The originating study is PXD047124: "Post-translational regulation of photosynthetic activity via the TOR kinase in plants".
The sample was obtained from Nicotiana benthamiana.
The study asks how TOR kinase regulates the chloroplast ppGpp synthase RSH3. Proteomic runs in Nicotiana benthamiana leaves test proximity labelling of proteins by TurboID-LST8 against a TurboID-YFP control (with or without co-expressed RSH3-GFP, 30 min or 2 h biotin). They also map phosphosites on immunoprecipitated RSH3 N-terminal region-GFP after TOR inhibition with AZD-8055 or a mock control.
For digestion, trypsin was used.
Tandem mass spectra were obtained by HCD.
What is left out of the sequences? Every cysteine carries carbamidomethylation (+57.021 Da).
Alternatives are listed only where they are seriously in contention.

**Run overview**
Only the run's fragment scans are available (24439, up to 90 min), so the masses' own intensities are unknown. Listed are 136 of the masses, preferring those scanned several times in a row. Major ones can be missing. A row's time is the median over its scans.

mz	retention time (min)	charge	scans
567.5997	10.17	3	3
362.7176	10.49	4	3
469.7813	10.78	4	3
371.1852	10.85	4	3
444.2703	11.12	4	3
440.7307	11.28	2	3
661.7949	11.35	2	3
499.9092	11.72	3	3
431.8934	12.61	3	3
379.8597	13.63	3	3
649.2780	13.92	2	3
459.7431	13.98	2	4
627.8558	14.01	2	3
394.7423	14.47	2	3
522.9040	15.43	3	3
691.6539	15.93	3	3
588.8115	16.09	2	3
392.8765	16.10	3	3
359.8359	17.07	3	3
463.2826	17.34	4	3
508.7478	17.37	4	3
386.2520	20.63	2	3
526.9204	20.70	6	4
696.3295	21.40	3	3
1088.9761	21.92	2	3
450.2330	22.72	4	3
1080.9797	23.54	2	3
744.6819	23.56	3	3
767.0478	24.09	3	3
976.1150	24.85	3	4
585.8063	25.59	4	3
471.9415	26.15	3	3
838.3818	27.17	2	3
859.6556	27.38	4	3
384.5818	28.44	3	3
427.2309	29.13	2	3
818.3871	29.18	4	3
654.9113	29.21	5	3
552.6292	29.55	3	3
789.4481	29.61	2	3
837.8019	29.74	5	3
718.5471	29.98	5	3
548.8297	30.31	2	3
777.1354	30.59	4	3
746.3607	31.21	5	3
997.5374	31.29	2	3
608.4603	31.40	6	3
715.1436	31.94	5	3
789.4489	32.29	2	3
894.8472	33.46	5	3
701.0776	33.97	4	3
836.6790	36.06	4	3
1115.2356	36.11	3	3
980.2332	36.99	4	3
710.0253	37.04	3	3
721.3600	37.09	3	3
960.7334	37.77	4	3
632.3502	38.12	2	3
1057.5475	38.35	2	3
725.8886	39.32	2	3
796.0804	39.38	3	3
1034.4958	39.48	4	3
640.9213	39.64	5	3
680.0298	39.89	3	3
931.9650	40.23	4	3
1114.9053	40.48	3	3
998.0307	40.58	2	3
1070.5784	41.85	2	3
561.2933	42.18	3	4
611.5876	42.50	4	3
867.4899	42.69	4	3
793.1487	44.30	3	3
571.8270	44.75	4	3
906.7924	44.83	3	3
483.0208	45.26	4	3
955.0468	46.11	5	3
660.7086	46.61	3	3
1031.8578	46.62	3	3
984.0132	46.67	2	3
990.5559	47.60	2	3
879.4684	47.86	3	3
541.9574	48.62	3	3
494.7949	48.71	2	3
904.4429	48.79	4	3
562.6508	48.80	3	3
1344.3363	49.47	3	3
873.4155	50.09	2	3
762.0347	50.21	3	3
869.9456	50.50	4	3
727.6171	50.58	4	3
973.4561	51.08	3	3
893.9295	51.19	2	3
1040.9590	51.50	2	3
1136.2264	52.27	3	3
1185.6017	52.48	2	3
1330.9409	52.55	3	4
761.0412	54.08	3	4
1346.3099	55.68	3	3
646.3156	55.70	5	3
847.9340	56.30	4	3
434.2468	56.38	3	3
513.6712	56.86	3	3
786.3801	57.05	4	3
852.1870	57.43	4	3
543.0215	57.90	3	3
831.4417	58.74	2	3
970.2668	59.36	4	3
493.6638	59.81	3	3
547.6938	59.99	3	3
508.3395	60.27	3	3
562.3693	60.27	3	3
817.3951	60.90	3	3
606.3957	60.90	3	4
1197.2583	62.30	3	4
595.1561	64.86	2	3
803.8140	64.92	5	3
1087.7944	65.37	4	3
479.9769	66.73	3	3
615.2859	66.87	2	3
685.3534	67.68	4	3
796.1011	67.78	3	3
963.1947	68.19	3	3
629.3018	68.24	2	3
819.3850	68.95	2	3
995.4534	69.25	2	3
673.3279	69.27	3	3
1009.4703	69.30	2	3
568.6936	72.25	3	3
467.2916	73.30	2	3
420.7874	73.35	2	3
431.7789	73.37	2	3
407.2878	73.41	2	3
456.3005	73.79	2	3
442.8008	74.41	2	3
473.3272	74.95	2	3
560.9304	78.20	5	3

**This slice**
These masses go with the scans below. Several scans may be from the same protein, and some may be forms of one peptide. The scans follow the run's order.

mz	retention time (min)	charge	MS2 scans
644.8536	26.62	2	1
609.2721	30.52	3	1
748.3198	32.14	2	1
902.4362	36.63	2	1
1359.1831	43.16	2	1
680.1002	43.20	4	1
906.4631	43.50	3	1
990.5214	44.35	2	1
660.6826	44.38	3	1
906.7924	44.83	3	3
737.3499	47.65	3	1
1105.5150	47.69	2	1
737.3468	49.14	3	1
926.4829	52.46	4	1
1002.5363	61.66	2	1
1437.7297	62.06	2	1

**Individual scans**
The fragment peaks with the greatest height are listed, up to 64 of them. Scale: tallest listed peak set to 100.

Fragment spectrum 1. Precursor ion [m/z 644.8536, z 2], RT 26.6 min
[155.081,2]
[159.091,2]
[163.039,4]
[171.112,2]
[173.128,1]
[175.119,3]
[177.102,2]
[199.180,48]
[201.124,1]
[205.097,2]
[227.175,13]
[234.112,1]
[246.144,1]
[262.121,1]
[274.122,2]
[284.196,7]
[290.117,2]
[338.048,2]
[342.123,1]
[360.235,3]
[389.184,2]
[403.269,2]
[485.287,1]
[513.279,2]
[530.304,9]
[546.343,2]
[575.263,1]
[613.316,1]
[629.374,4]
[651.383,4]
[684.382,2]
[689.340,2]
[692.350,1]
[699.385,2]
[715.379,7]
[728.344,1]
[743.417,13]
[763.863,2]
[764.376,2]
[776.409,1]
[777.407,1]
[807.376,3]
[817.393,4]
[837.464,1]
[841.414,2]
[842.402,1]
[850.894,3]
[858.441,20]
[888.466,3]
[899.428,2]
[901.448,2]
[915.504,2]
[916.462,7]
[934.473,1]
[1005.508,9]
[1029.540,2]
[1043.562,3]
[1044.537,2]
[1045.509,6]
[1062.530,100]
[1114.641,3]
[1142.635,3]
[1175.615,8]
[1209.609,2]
Peak annotations: 246.144 y2; 530.304 y4; 629.374 y5; 743.417 y6; 858.441 y7; 1005.508 y8; 1062.530 y9; 1175.615 y10; 227.175 b2; 284.196 b3; 915.504 b8; 1043.562 b9; 1142.635 b10; 513.279 y4-NH3; 841.414 y7-NH3; 1045.509 y9-NH3; 199.180 a2; 1114.641 a10; 171.112 int(IG); 177.102 int(GF-CO); 205.097 int(GF)
Leading candidate: IIGFDNVRQVQ
Estimated probability: 99%
From: Ribulose bisphosphate carboxylase small subunit, chloroplastic 1 (RBCS1, P69250, Nicotiana sylvestris) (or a close relative)

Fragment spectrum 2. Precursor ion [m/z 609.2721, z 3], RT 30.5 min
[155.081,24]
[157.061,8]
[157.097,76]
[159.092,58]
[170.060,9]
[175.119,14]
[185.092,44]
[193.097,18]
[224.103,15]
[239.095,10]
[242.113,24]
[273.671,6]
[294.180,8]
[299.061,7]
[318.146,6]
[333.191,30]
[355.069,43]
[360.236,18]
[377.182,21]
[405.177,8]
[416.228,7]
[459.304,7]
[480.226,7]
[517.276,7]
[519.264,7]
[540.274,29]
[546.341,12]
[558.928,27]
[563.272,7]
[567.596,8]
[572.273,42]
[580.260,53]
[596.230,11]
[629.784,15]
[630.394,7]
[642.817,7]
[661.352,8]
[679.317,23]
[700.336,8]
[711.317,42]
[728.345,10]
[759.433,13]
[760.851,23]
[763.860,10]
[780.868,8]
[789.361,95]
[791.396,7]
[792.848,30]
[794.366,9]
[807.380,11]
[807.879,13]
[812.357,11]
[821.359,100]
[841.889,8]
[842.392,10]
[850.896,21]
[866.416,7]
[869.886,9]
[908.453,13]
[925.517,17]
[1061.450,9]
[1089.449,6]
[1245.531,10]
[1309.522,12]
Peak annotations: 333.191 y2; 480.226 y3; 572.273 y8²⁺; 629.784 y9²⁺; 711.317 y10²⁺; 792.848 y11²⁺; 821.359 y12²⁺; 869.886 y13²⁺; 580.260 y13³⁺; 185.092 b2; 242.113 b3; 405.177 b4; 1245.531 b10; 416.228 y3-CH4SO; 517.276 y4-CH4SO; 866.416 y6-CH4SO; 540.274 y8-CH4SO²⁺; 679.317 y10-CH4SO²⁺; 760.851 y11-CH4SO²⁺; 789.361 y12-CH4SO²⁺; 812.357 y12-H2O²⁺; 224.103 b3-H2O; 157.097 a2; 377.182 a4; 155.081 int(PG); 318.146 int(PGY); 563.272 int(GRYW); 596.230 int(PGYYD); 159.092 immonium W
Leading candidate: SPGYYDGRYWTM(ox)WK
Estimated probability: 99%
From: Ribulose bisphosphate carboxylase small subunit, chloroplastic 1 (RBCS1, P69250, Nicotiana sylvestris) (or a close relative)

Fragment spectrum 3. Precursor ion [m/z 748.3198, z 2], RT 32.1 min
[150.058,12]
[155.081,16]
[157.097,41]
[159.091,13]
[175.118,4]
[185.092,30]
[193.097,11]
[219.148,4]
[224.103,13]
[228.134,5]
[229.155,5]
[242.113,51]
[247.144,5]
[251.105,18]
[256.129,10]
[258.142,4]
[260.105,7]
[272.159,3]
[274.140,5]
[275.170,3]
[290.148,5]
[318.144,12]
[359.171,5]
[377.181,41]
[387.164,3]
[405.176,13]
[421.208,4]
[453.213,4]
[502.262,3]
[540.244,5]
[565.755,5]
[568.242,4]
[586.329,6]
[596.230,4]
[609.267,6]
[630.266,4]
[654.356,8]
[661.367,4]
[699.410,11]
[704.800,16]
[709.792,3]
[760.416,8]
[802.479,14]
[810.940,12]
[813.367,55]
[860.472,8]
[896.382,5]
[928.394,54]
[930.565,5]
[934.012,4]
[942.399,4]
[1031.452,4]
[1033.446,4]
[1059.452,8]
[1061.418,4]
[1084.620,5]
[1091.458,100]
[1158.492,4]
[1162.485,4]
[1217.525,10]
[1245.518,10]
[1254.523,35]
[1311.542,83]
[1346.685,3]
Relative to scan 2, this peptide measures about 330.17 Da lighter. Shared peaks include that scan's b2, b3, b4 and b10. Shifted by that mass, divided by the ion's charge: that scan's y3 to 150.058 (y1 here), y13²⁺ to 704.800 (y11²⁺ here).
Peak annotations: 150.058 y1; 251.105 y2; 813.367 y6; 928.394 y7; 1091.458 y8; 1254.523 y9; 1311.542 y10; 704.800 y11²⁺; 185.092 b2; 242.113 b3; 405.176 b4; 568.242 b5; 896.382 b8; 1059.452 b9; 1245.518 b10; 224.103 b3-H2O; 387.164 b4-H2O; 157.097 a2; 377.181 a4; 540.244 a5; 1031.452 a9; 155.081 int(PG); 318.144 int(PGY); 596.230 int(PGYYD); 159.091 immonium W
Leading candidate: SPGYYDGRYWTM
Estimated probability: 99%
From: Ribulose bisphosphate carboxylase small subunit, chloroplastic 1 (RBCS1, P69250, Nicotiana sylvestris) (or a close relative)

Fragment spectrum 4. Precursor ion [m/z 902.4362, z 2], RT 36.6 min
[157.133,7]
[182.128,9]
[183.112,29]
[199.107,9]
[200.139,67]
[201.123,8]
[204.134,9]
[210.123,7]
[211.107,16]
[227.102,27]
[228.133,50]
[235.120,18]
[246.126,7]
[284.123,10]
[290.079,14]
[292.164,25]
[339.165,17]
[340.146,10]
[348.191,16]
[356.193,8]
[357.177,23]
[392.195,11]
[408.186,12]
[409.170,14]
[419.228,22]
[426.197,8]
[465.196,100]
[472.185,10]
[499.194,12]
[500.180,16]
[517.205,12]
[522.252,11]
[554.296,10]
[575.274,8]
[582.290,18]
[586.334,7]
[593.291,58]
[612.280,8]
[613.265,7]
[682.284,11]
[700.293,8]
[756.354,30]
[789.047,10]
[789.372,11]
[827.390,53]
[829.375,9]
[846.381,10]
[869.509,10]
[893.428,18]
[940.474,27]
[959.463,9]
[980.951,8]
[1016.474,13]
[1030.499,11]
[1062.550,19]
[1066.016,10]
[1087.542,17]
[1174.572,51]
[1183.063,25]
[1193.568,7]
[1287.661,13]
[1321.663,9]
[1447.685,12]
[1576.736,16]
Peak annotations: 465.196 y4; 593.291 y5; 756.354 y6; 827.390 y7; 940.474 y8; 1087.542 y9; 1174.572 y10; 1287.661 y11; 1447.685 y12; 1576.736 y13; 228.133 b2; 357.177 b3; 517.205 b4; 210.123 b2-H2O; 211.107 b2-NH3; 339.165 b3-H2O; 340.146 b3-NH3; 499.194 b4-H2O; 500.180 b4-NH3; 612.280 b5-H2O; 613.265 b5-NH3; 700.293 b6-NH3; 846.381 b7-H2O; 959.463 b8-H2O; 1030.499 b9-H2O; 1193.568 b10-H2O; 1321.663 b11-H2O; 200.139 a2; 893.428 precursor-H2O²⁺; 183.112 int(IS-H2O); 199.107 int(PE-CO); 201.123 int(IS); 227.102 int(PE); 284.123 int(PEG); 290.079 int(Q(deam)C); 292.164 int(YK); 348.191 int(ISF); 419.228 int(SFIA)
Leading candidate: QVQ(deam)CISFIAYKPEGY
Estimated probability: 99%
From: Ribulose bisphosphate carboxylase small subunit, chloroplastic 1 (RBCS1, P69250, Nicotiana sylvestris) (or a close relative)

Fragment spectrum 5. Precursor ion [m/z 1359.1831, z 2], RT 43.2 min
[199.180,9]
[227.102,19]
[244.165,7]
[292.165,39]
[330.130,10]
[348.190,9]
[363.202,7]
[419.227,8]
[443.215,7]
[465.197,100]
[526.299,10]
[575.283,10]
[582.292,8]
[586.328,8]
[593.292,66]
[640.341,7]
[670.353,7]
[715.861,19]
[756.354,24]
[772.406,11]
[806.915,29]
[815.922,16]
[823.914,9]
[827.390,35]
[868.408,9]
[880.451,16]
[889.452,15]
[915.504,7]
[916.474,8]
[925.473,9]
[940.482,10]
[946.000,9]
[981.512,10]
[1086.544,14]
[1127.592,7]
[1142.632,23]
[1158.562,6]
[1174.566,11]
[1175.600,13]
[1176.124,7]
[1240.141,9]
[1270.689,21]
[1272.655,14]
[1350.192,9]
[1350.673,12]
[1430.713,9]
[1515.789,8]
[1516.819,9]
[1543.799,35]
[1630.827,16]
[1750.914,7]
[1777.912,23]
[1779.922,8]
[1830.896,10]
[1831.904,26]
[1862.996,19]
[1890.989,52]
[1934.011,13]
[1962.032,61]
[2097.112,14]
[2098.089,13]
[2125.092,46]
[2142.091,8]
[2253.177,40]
Against scan 4, the neutral mass is about 913.49 Da heavier. Recurring here: that scan's y4, y5, y6, y7, y8 and y10. Moved by the same mass: that scan's b3 to 1270.689 (b11 here), b4 to 1430.713 (b12 here).
Peak annotations: 465.197 y4; 593.292 y5; 756.354 y6; 827.390 y7; 940.482 y8; 1174.566 y10; 1086.544 y18²⁺; 915.504 b8; 1142.632 b10; 1270.689 b11; 1430.713 b12; 715.861 b12²⁺; 1543.799 b13; 772.406 b13²⁺; 1630.827 b14; 815.922 b14²⁺; 1777.912 b15; 889.452 b15²⁺; 1890.989 b16; 946.000 b16²⁺; 1962.032 b17; 981.512 b17²⁺; 2125.092 b18; 2253.177 b19; 1240.141 b21²⁺; 575.283 y5-H2O; 806.915 b14-H2O²⁺; 880.451 b15-H2O²⁺; 199.180 a2; 1862.996 a16; 1350.192 precursor-H2O²⁺; 1350.673 precursor-NH3²⁺; 227.102 int(PE); 292.165 int(YK); 348.190 int(ISF); 363.202 int(AYK); 419.227 int(SFIA)
Leading candidate: IIGFDNVRQVQCISFIAYKPEGY
Estimated probability: 90%
From: Ribulose bisphosphate carboxylase small subunit, chloroplastic 1 (RBCS1, P69250, Nicotiana sylvestris) (or a close relative)

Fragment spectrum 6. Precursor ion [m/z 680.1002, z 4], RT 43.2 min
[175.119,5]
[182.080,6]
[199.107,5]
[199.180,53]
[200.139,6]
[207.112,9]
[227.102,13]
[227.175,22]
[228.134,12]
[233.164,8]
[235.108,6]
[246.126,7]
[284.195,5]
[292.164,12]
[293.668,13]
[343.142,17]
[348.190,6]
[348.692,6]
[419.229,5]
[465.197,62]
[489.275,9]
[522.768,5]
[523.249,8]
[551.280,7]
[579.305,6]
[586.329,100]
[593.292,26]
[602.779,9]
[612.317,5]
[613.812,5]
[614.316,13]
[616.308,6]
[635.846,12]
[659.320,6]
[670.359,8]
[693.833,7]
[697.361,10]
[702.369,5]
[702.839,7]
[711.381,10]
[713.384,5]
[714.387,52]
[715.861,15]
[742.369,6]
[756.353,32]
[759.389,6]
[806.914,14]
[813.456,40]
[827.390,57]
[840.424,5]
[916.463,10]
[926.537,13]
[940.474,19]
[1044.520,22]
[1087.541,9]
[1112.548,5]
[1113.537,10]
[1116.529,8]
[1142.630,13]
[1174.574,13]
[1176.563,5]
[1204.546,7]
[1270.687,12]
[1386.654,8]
The same neutral mass as scan 5, in a different charge state and at about the same time. The peaks in common include scan 5's b11, b12²⁺, y4, y5, y6, y7, y8 and y10.
Peak annotations: 182.080 y1; 465.197 y4; 593.292 y5; 756.353 y6; 827.390 y7; 940.474 y8; 1087.541 y9; 1174.574 y10; 227.175 b2; 284.195 b3; 1142.630 b10; 1270.687 b11; 635.846 b11²⁺; 715.861 b12²⁺; 742.369 b7-NH3; 806.914 b14-H2O²⁺; 199.180 a2; 199.107 int(PE-CO); 200.139 int(QV-CO); 207.112 int(SF-CO); 227.102 int(PE); 228.134 int(QV); 235.108 int(SF); 292.164 int(YK); 348.190 int(ISF); 419.229 int(SFIA)
Leading candidate: IIGFDNVRQVQCISFIAYKPEGY
Estimated probability: 99%
From: Ribulose bisphosphate carboxylase small subunit, chloroplastic 1 (RBCS1, P69250, Nicotiana sylvestris) (or a close relative)

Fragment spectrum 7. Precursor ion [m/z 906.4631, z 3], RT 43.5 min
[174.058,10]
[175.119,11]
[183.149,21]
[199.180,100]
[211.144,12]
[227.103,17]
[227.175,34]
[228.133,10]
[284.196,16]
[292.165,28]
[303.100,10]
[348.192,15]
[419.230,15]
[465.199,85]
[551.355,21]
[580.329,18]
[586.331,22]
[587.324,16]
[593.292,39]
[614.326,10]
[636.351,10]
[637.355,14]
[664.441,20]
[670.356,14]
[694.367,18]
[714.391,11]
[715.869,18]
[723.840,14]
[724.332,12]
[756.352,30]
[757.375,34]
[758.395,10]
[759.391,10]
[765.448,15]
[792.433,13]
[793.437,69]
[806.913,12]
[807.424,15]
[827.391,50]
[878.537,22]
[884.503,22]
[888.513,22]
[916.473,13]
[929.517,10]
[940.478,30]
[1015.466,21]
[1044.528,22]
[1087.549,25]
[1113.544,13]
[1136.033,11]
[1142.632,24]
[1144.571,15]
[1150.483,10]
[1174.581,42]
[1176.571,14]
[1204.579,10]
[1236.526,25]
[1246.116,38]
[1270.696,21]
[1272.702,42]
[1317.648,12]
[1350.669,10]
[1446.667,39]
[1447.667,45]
Same neutral mass as scan 6, at another charge and at about the same time. Recurring here: that scan's b12²⁺, y4, y5, y6, y7, y8, y9 and y10.
Peak annotations: 465.199 y4; 593.292 y5; 756.352 y6; 827.391 y7; 940.478 y8; 1087.549 y9; 1174.581 y10; 1447.667 y12; 1246.116 y21²⁺; 227.175 b2; 284.196 b3; 759.391 b7; 1142.632 b10; 1270.696 b11; 715.869 b12²⁺; 806.913 b14-H2O²⁺; 807.424 b14-NH3²⁺; 199.180 a2; 227.103 int(PE); 228.133 int(QV); 292.165 int(YK); 348.192 int(ISF); 419.230 int(SFIA)
Leading candidate: IIGFDNVRQVQCISFIAYKPEGY
Estimated probability: 99%
From: Ribulose bisphosphate carboxylase small subunit, chloroplastic 1 (RBCS1, P69250, Nicotiana sylvestris) (or a close relative)

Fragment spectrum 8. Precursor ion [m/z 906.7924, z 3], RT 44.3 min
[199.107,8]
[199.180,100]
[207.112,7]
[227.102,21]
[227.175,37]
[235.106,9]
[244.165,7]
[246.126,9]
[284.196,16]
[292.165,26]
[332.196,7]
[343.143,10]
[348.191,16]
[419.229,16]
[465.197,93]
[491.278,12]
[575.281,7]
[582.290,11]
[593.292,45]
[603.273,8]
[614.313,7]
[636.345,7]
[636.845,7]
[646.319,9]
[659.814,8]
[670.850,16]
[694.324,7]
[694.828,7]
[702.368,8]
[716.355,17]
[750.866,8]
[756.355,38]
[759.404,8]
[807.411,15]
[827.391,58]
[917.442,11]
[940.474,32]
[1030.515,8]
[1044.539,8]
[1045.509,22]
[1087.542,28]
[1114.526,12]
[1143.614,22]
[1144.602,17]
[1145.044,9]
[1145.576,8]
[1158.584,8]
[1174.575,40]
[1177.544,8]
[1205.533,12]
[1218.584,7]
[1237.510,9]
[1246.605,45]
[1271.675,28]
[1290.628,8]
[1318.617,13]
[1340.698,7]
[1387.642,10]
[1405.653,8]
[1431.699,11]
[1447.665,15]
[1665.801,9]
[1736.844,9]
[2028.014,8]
Compared with scan 6, the neutral mass is about 0.98 Da heavier. Shared peaks include scan 6's b3, y4, y5, y6, y7, y8, y9 and y10. Shifted by that mass, divided by the ion's charge: scan 6's b10 to 1143.614, b11 to 1271.675, b11²⁺ to 636.345, b12²⁺ to 716.355.
Peak annotations: 465.197 y4; 593.292 y5; 756.355 y6; 827.391 y7; 940.474 y8; 1087.542 y9; 1174.575 y10; 1246.605 y21²⁺; 227.175 b2; 284.196 b3; 759.404 b7; 1044.539 b9; 1143.614 b10; 1271.675 b11; 636.345 b11²⁺; 1431.699 b12; 716.355 b12²⁺; 575.281 y5-H2O; 807.411 b14-H2O²⁺; 199.180 a2; 199.107 int(PE-CO); 207.112 int(SF-CO); 227.102 int(PE); 235.106 int(SF); 292.165 int(YK); 332.196 int(FIA); 348.191 int(ISF); 419.229 int(SFIA); 636.845 b11²⁺ M+1
Leading candidate: IIGFDNVRQ(deam)VQCISFIAYKPEGY
Estimated probability: 85%
Other candidates: IIGFDN(deam)VRQVQCISFIAYKPEGY, 15%
From: Ribulose bisphosphate carboxylase small subunit, chloroplastic 1 (RBCS1, P69250, Nicotiana sylvestris) (or a close relative)

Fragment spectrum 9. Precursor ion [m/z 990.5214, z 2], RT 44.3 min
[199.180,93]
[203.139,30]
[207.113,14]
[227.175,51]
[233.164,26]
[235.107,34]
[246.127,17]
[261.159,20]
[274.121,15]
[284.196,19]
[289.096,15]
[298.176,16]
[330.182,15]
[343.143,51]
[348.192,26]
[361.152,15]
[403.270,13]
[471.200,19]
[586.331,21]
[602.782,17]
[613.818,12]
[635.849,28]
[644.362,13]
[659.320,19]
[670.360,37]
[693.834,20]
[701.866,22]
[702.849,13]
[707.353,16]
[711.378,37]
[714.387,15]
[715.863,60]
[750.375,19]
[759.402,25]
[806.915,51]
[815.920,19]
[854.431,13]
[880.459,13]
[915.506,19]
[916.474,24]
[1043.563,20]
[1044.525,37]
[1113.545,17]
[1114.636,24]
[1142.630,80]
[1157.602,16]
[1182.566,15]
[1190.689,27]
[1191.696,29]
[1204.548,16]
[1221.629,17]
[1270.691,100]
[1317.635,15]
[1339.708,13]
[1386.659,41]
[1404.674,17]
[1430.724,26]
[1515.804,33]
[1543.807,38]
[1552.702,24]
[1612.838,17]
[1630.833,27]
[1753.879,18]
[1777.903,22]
Against scan 1, the neutral mass is about 691.34 Da heavier. Shared peaks include that scan's b2, b3, b8, b9 and b10. Shifted by that mass: that scan's y4 to 1221.629 (y10 here), y9 to 1753.879 (y15 here).
Peak annotations: 203.139 y2; 1221.629 y10; 1753.879 y15; 227.175 b2; 284.196 b3; 759.402 b7; 915.506 b8; 1043.563 b9; 1142.630 b10; 1270.691 b11; 635.849 b11²⁺; 1430.724 b12; 715.863 b12²⁺; 1543.807 b13; 1630.833 b14; 815.920 b14²⁺; 1777.903 b15; 707.353 b12-NH3²⁺; 1612.838 b14-H2O; 806.915 b14-H2O²⁺; 199.180 a2; 1114.636 a10; 1515.804 a13; 207.113 int(SF-CO); 233.164 int(FI-CO); 235.107 int(SF); 246.127 int(CI-CO); 261.159 int(FI); 274.121 int(CI); 289.096 int(QC); 330.182 int(ISF-H2O); 343.143 int(CIS-H2O); 348.192 int(ISF); 361.152 int(CIS)
Leading candidate: IIGFDNVRQVQCISFIA
Estimated probability: 99%
From: Ribulose bisphosphate carboxylase small subunit, chloroplastic 1 (RBCS1, P69250, Nicotiana sylvestris) (or a close relative)

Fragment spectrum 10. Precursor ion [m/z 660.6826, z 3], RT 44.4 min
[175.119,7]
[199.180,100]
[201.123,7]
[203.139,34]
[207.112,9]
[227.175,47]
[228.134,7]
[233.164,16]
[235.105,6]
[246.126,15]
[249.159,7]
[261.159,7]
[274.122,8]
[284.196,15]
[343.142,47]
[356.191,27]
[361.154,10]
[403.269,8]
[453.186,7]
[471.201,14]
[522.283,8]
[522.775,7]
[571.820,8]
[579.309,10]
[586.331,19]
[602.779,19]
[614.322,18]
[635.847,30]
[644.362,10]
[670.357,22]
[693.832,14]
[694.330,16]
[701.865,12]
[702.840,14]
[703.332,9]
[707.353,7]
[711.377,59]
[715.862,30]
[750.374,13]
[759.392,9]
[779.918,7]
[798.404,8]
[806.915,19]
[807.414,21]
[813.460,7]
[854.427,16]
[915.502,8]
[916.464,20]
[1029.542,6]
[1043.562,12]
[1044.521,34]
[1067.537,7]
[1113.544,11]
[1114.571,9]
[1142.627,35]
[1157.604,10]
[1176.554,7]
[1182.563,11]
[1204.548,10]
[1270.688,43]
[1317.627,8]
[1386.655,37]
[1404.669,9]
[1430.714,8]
Same neutral mass as scan 9, at another charge and at about the same time. Shared peaks include scan 9's b8, b9, b10, b11, b11²⁺, b12, b12²⁺ and y2.
Peak annotations: 203.139 y2; 227.175 b2; 284.196 b3; 915.502 b8; 1043.562 b9; 522.283 b9²⁺; 1142.627 b10; 571.820 b10²⁺; 1270.688 b11; 635.847 b11²⁺; 1430.714 b12; 715.862 b12²⁺; 707.353 b12-NH3²⁺; 806.915 b14-H2O²⁺; 199.180 a2; 343.142 int(CIS-H2O); 356.191 int(QVQ); 361.154 int(CIS); 807.414 b14-H2O²⁺ M+1
Leading candidate: IIGFDNVRQVQCISFIA
Estimated probability: 99%
From: Ribulose bisphosphate carboxylase small subunit, chloroplastic 1 (RBCS1, P69250, Nicotiana sylvestris) (or a close relative)

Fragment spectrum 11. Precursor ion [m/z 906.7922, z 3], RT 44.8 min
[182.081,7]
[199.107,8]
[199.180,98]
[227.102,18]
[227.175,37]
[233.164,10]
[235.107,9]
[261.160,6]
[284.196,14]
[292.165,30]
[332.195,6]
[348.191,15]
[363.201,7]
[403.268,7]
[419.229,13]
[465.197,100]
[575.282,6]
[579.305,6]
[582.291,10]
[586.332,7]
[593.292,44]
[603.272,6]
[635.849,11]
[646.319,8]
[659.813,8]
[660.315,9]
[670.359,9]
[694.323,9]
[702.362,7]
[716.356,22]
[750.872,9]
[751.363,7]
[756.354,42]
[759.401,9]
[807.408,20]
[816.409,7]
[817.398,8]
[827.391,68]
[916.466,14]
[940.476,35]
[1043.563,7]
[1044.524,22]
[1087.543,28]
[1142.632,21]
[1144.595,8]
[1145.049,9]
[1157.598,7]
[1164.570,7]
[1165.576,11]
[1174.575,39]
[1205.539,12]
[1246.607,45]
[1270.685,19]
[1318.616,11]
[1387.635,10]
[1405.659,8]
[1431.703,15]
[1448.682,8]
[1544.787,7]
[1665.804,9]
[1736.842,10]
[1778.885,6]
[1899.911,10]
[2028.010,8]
The same precursor as scan 8. A modification may sit on another residue here, which would move the fragments between the two sites. Shared peaks include that scan's y4, y5, y6, y7, y8, y9, y10 and y21²⁺.
Peak annotations: 182.081 y1; 465.197 y4; 593.292 y5; 756.354 y6; 827.391 y7; 940.476 y8; 1087.543 y9; 1174.575 y10; 1246.607 y21²⁺; 227.175 b2; 284.196 b3; 759.401 b7; 1043.563 b9; 1142.632 b10; 1431.703 b12; 716.356 b12²⁺; 1544.787 b13; 816.409 b14²⁺; 1778.885 b15; 575.282 y5-H2O; 807.408 b14-H2O²⁺; 199.180 a2; 199.107 int(PE-CO); 227.102 int(PE); 233.164 int(FI-CO); 235.107 int(SF); 261.160 int(FI); 292.165 int(YK); 332.195 int(FIA); 348.191 int(ISF); 363.201 int(AYK); 419.229 int(SFIA)
Leading candidate: IIGFDNVRQVQ(deam)CISFIAYKPEGY
Estimated probability: 95%
From: Ribulose bisphosphate carboxylase small subunit, chloroplastic 1 (RBCS1, P69250, Nicotiana sylvestris) (or a close relative)

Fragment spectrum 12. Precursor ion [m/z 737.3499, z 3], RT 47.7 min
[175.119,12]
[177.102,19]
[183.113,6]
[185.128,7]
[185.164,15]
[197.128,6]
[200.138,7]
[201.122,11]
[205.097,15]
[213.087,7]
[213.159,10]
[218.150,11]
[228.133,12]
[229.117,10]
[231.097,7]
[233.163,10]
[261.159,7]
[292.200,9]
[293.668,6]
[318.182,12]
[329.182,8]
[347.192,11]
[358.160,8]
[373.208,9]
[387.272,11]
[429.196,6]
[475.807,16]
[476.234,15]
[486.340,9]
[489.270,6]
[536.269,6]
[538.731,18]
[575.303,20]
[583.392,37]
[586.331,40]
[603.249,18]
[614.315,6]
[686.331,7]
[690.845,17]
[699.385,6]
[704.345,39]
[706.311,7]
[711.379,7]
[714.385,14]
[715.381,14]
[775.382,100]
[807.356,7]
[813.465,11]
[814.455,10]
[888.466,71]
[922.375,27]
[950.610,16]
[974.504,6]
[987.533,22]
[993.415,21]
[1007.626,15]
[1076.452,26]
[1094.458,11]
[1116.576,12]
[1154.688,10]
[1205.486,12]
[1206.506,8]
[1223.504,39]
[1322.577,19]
Peak annotations: 218.150 y2; 347.192 y3; 476.234 y4; 575.303 y5; 704.345 y6; 775.382 y7; 888.466 y8; 987.533 y9; 1116.576 y10; 706.311 b6; 807.356 b7; 922.375 b8; 993.415 b9; 1094.458 b10; 1223.504 b11; 1322.577 b12; 200.138 y2-H2O; 201.122 y2-NH3; 329.182 y3-H2O; 686.331 y6-H2O; 1076.452 b10-H2O; 1205.486 b11-H2O; 177.102 int(FG-CO); 185.128 int(LA); 185.164 int(VL-CO); 205.097 int(FG); 213.087 int(TQ(deam)-H2O); 213.159 int(VL); 229.117 int(Q(deam)V); 231.097 int(TQ(deam)); 358.160 int(EVE); 429.196 int(AEVE)
Leading candidate: LPMFGCTDATQ(deam)VLAEVEEAK
Estimated probability: 99%
From: Ribulose bisphosphate carboxylase small subunit, chloroplastic 1 (RBCS1, P69250, Nicotiana sylvestris) (or a close relative)

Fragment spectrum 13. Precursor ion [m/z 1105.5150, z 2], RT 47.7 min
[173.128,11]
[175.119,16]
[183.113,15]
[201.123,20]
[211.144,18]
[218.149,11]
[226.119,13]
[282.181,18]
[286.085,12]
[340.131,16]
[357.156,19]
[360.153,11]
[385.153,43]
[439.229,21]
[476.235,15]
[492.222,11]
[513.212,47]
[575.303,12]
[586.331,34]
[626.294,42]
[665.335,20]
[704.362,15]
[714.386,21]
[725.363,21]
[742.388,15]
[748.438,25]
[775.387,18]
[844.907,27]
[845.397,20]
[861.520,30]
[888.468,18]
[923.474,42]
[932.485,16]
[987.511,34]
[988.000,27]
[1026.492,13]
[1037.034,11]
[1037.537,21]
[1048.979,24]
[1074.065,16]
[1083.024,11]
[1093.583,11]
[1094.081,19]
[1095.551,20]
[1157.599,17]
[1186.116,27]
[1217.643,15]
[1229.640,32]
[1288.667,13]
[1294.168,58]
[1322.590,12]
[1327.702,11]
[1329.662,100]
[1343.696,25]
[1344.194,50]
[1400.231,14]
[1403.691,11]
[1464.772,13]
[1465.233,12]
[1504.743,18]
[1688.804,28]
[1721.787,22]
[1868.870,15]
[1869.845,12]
Same neutral mass as scan 12, in a different charge state and at about the same time. The peaks in common include that scan's b12, y2, y4, y5, y7 and y8.
Peak annotations: 218.149 y2; 476.235 y4; 575.303 y5; 775.387 y7; 888.468 y8; 1217.643 y11; 1288.667 y12; 1403.691 y13; 1504.743 y14; 1721.787 y16; 1868.870 y17; 1048.979 y19²⁺; 211.144 b2; 1322.590 b12; 201.123 y2-NH3
Leading candidate: LPMFGCTDATQ(deam)VLAEVEEAK
Estimated probability: 95%
From: Ribulose bisphosphate carboxylase small subunit, chloroplastic 1 (RBCS1, P69250, Nicotiana sylvestris) (or a close relative)

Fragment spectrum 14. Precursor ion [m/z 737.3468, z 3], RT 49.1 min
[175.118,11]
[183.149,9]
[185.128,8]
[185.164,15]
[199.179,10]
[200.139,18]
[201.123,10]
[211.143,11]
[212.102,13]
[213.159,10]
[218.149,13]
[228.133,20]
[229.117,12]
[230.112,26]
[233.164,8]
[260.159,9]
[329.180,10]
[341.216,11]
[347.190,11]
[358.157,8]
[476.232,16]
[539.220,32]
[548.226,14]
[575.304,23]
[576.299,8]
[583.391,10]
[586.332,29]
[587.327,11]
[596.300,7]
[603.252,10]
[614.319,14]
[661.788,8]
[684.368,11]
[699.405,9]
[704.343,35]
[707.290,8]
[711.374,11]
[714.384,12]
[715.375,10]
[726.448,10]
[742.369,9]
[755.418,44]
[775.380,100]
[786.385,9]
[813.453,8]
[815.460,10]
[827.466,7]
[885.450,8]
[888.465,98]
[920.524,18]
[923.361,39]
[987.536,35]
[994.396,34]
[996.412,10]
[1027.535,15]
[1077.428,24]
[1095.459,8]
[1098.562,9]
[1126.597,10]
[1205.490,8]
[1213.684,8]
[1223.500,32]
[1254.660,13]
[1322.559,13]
Peak annotations: -
Leading candidate: no confident match

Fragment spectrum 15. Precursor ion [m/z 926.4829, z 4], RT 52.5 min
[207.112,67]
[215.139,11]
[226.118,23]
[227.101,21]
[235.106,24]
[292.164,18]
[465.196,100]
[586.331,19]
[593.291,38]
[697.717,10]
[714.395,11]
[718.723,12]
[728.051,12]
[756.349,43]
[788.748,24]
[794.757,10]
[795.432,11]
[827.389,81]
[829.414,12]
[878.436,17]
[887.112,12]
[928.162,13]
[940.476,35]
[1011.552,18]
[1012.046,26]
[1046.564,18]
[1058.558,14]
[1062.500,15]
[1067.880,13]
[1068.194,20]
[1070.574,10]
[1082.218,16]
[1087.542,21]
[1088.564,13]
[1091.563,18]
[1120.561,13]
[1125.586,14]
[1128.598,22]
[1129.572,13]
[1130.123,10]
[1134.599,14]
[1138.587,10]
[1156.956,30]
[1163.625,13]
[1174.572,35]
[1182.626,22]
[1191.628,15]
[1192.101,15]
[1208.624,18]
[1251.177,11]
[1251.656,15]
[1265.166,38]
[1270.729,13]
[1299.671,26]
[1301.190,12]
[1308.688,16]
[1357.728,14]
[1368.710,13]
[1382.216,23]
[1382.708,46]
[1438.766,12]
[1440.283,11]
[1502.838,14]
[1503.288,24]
Compared with scan 6, this peptide measures about 985.53 Da heavier. Recurring here: that scan's y4, y5, y6, y7, y8, y9 and y10. Shifted by that mass, divided by the ion's charge: scan 6's b11²⁺ to 1128.598 (b19²⁺ here), b12²⁺ to 1208.624 (b20²⁺ here).
Peak annotations: 465.196 y4; 593.291 y5; 756.349 y6; 827.389 y7; 940.476 y8; 1087.542 y9; 1174.572 y10; 235.106 b2; 1128.598 b19²⁺; 1208.624 b20²⁺; 1265.166 b21²⁺; 1308.688 b22²⁺; 1382.216 b23²⁺; 1438.766 b24²⁺; 829.414 y14-NH3²⁺; 1299.671 b22-H2O²⁺; 207.112 a2; 226.118 int(PQ); 227.101 int(PE); 292.164 int(YK); 1382.708 b23²⁺ M+1
Leading candidate: AYPQAWIRIIGFDNVRQVQCISFIAYKPEGY
Estimated probability: 90%
From: Ribulose bisphosphate carboxylase small subunit, chloroplastic 1 (RBCS1, P69250, Nicotiana sylvestris) (or a close relative)

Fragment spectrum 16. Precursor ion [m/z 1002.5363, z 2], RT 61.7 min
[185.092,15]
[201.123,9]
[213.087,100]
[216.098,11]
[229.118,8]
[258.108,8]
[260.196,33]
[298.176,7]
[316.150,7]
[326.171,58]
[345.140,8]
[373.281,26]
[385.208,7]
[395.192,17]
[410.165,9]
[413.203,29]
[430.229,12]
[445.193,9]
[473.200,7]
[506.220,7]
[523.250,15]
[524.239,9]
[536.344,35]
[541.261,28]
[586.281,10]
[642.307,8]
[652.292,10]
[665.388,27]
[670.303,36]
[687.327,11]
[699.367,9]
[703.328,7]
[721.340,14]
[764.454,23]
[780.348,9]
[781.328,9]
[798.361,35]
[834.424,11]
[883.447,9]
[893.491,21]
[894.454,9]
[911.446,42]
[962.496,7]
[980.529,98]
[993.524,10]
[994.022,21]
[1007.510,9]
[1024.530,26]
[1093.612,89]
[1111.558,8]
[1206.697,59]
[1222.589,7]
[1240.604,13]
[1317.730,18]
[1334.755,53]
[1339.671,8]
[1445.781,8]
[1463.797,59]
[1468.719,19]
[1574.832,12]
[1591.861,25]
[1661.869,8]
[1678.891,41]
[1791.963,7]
Peak annotations: 260.196 y2; 373.281 y3; 536.344 y4; 665.388 y5; 764.454 y6; 893.491 y7; 980.529 y8; 1093.612 y9; 1206.697 y10; 1334.755 y11; 1463.797 y12; 1591.861 y13; 1678.891 y14; 1791.963 y15; 213.087 b2; 326.171 b3; 413.203 b4; 541.261 b5; 670.303 b6; 798.361 b7; 911.446 b8; 1024.530 b9; 1111.558 b10; 1240.604 b11; 1339.671 b12; 1468.719 b13; 1317.730 y11-NH3; 1445.781 y12-H2O; 1574.832 y13-NH3; 1661.869 y14-NH3; 395.192 b4-H2O; 523.250 b5-H2O; 524.239 b5-NH3; 652.292 b6-H2O; 780.348 b7-H2O; 781.328 b7-NH3; 1007.510 b9-NH3; 1222.589 b11-H2O; 185.092 a2; 298.176 a3; 385.208 a4; 642.307 a6; 883.447 a8; 993.524 precursor-H2O²⁺; 994.022 precursor-NH3²⁺; 201.123 int(LS); 216.098 int(SQ); 229.118 int(DL); 258.108 int(QE); 316.150 int(DLS); 345.140 int(SQE); 445.193 int(SEVE); 473.200 int(SQEQ)
Leading candidate: PDLSQEQLLSEVEYLLK
Estimated probability: 99%
From: Ribulose bisphosphate carboxylase small subunit, chloroplastic 1 (RBCS1, P69250, Nicotiana sylvestris)

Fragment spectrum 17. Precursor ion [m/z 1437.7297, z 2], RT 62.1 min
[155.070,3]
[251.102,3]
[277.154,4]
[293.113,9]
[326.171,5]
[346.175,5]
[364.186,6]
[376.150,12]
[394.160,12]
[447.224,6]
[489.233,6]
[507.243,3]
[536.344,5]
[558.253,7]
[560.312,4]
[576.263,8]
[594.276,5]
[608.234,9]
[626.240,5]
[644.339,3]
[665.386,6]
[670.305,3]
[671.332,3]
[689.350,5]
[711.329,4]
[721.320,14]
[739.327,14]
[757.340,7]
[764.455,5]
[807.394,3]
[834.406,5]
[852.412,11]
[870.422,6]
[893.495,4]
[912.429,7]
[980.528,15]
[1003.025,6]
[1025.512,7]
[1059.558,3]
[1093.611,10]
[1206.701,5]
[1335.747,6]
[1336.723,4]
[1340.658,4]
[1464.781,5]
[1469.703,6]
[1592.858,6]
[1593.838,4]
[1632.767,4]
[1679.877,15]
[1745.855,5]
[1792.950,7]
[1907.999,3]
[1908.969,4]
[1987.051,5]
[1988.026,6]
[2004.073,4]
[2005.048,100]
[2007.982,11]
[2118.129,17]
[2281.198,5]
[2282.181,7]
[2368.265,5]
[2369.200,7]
Against scan 16, the neutral mass is about 870.39 Da heavier. The peaks in common include that scan's y4, y5, y6, y7, y8, y9 and y10.
Peak annotations: 536.344 y4; 665.386 y5; 764.455 y6; 893.495 y7; 980.528 y8; 1093.611 y9; 1206.701 y10; 1335.747 y11; 1464.781 y12; 1592.858 y13; 1679.877 y14; 1792.950 y15; 1907.999 y16; 2005.048 y17; 1003.025 y17²⁺; 2118.129 y18; 1059.558 y18²⁺; 2281.198 y19; 293.113 b2; 394.160 b3; 507.243 b4; 594.276 b5; 757.340 b6; 870.422 b7; 1987.051 y17-H2O; 1988.026 y17-NH3; 376.150 b3-H2O; 489.233 b4-H2O; 576.263 b5-H2O; 739.327 b6-H2O; 852.412 b7-H2O; 251.102 int(SY); 277.154 int(YL); 326.171 int(LPD); 346.175 int(LSY-H2O); 364.186 int(LSY); 670.305 int(PDLSQE)
Leading candidate: YETLSYLPDLSQEQ(deam)LLSEVEYLLK
Estimated probability: 98%
From: Ribulose bisphosphate carboxylase small subunit, chloroplastic 1 (RBCS1, P69250, Nicotiana sylvestris)

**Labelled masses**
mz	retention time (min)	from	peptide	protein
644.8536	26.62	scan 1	IIGFDNVRQVQ	RBCS1 (or a close relative)
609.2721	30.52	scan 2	SPGYYDGRYWTM(ox)WK	RBCS1 (or a close relative)
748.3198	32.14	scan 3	SPGYYDGRYWTM	RBCS1 (or a close relative)
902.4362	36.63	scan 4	QVQ(deam)CISFIAYKPEGY	RBCS1 (or a close relative)
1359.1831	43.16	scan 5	IIGFDNVRQVQCISFIAYKPEGY	RBCS1 (or a close relative)
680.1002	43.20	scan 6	IIGFDNVRQVQCISFIAYKPEGY	RBCS1 (or a close relative)
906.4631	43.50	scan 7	IIGFDNVRQVQCISFIAYKPEGY	RBCS1 (or a close relative)
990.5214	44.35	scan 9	IIGFDNVRQVQCISFIA	RBCS1 (or a close relative)
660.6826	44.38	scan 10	IIGFDNVRQVQCISFIA	RBCS1 (or a close relative)
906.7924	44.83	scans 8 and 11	IIGFDNVRQVQ(deam)CISFIAYKPEGY	RBCS1 (or a close relative)
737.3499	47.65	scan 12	LPMFGCTDATQ(deam)VLAEVEEAK	RBCS1 (or a close relative)
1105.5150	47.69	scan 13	LPMFGCTDATQ(deam)VLAEVEEAK	RBCS1 (or a close relative)
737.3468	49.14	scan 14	unassigned	-
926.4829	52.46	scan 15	AYPQAWIRIIGFDNVRQVQCISFIAYKPEGY	RBCS1 (or a close relative)
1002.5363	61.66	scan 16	PDLSQEQLLSEVEYLLK	RBCS1
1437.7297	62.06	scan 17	YETLSYLPDLSQEQ(deam)LLSEVEYLLK	RBCS1

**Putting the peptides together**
- Scans 1, 2, 3, 4, 5, 6, 7, 8, 9, 10, 11, 12, 13, 15, 16 and 17: 10 peptides of Ribulose bisphosphate carboxylase small subunit, chloroplastic 1 (RBCS1, P69250, Nicotiana sylvestris). These scans cover residues 69-92, 115-148 and 150-180 of its 180 residues. 8 of the peptides could also come from a close relative.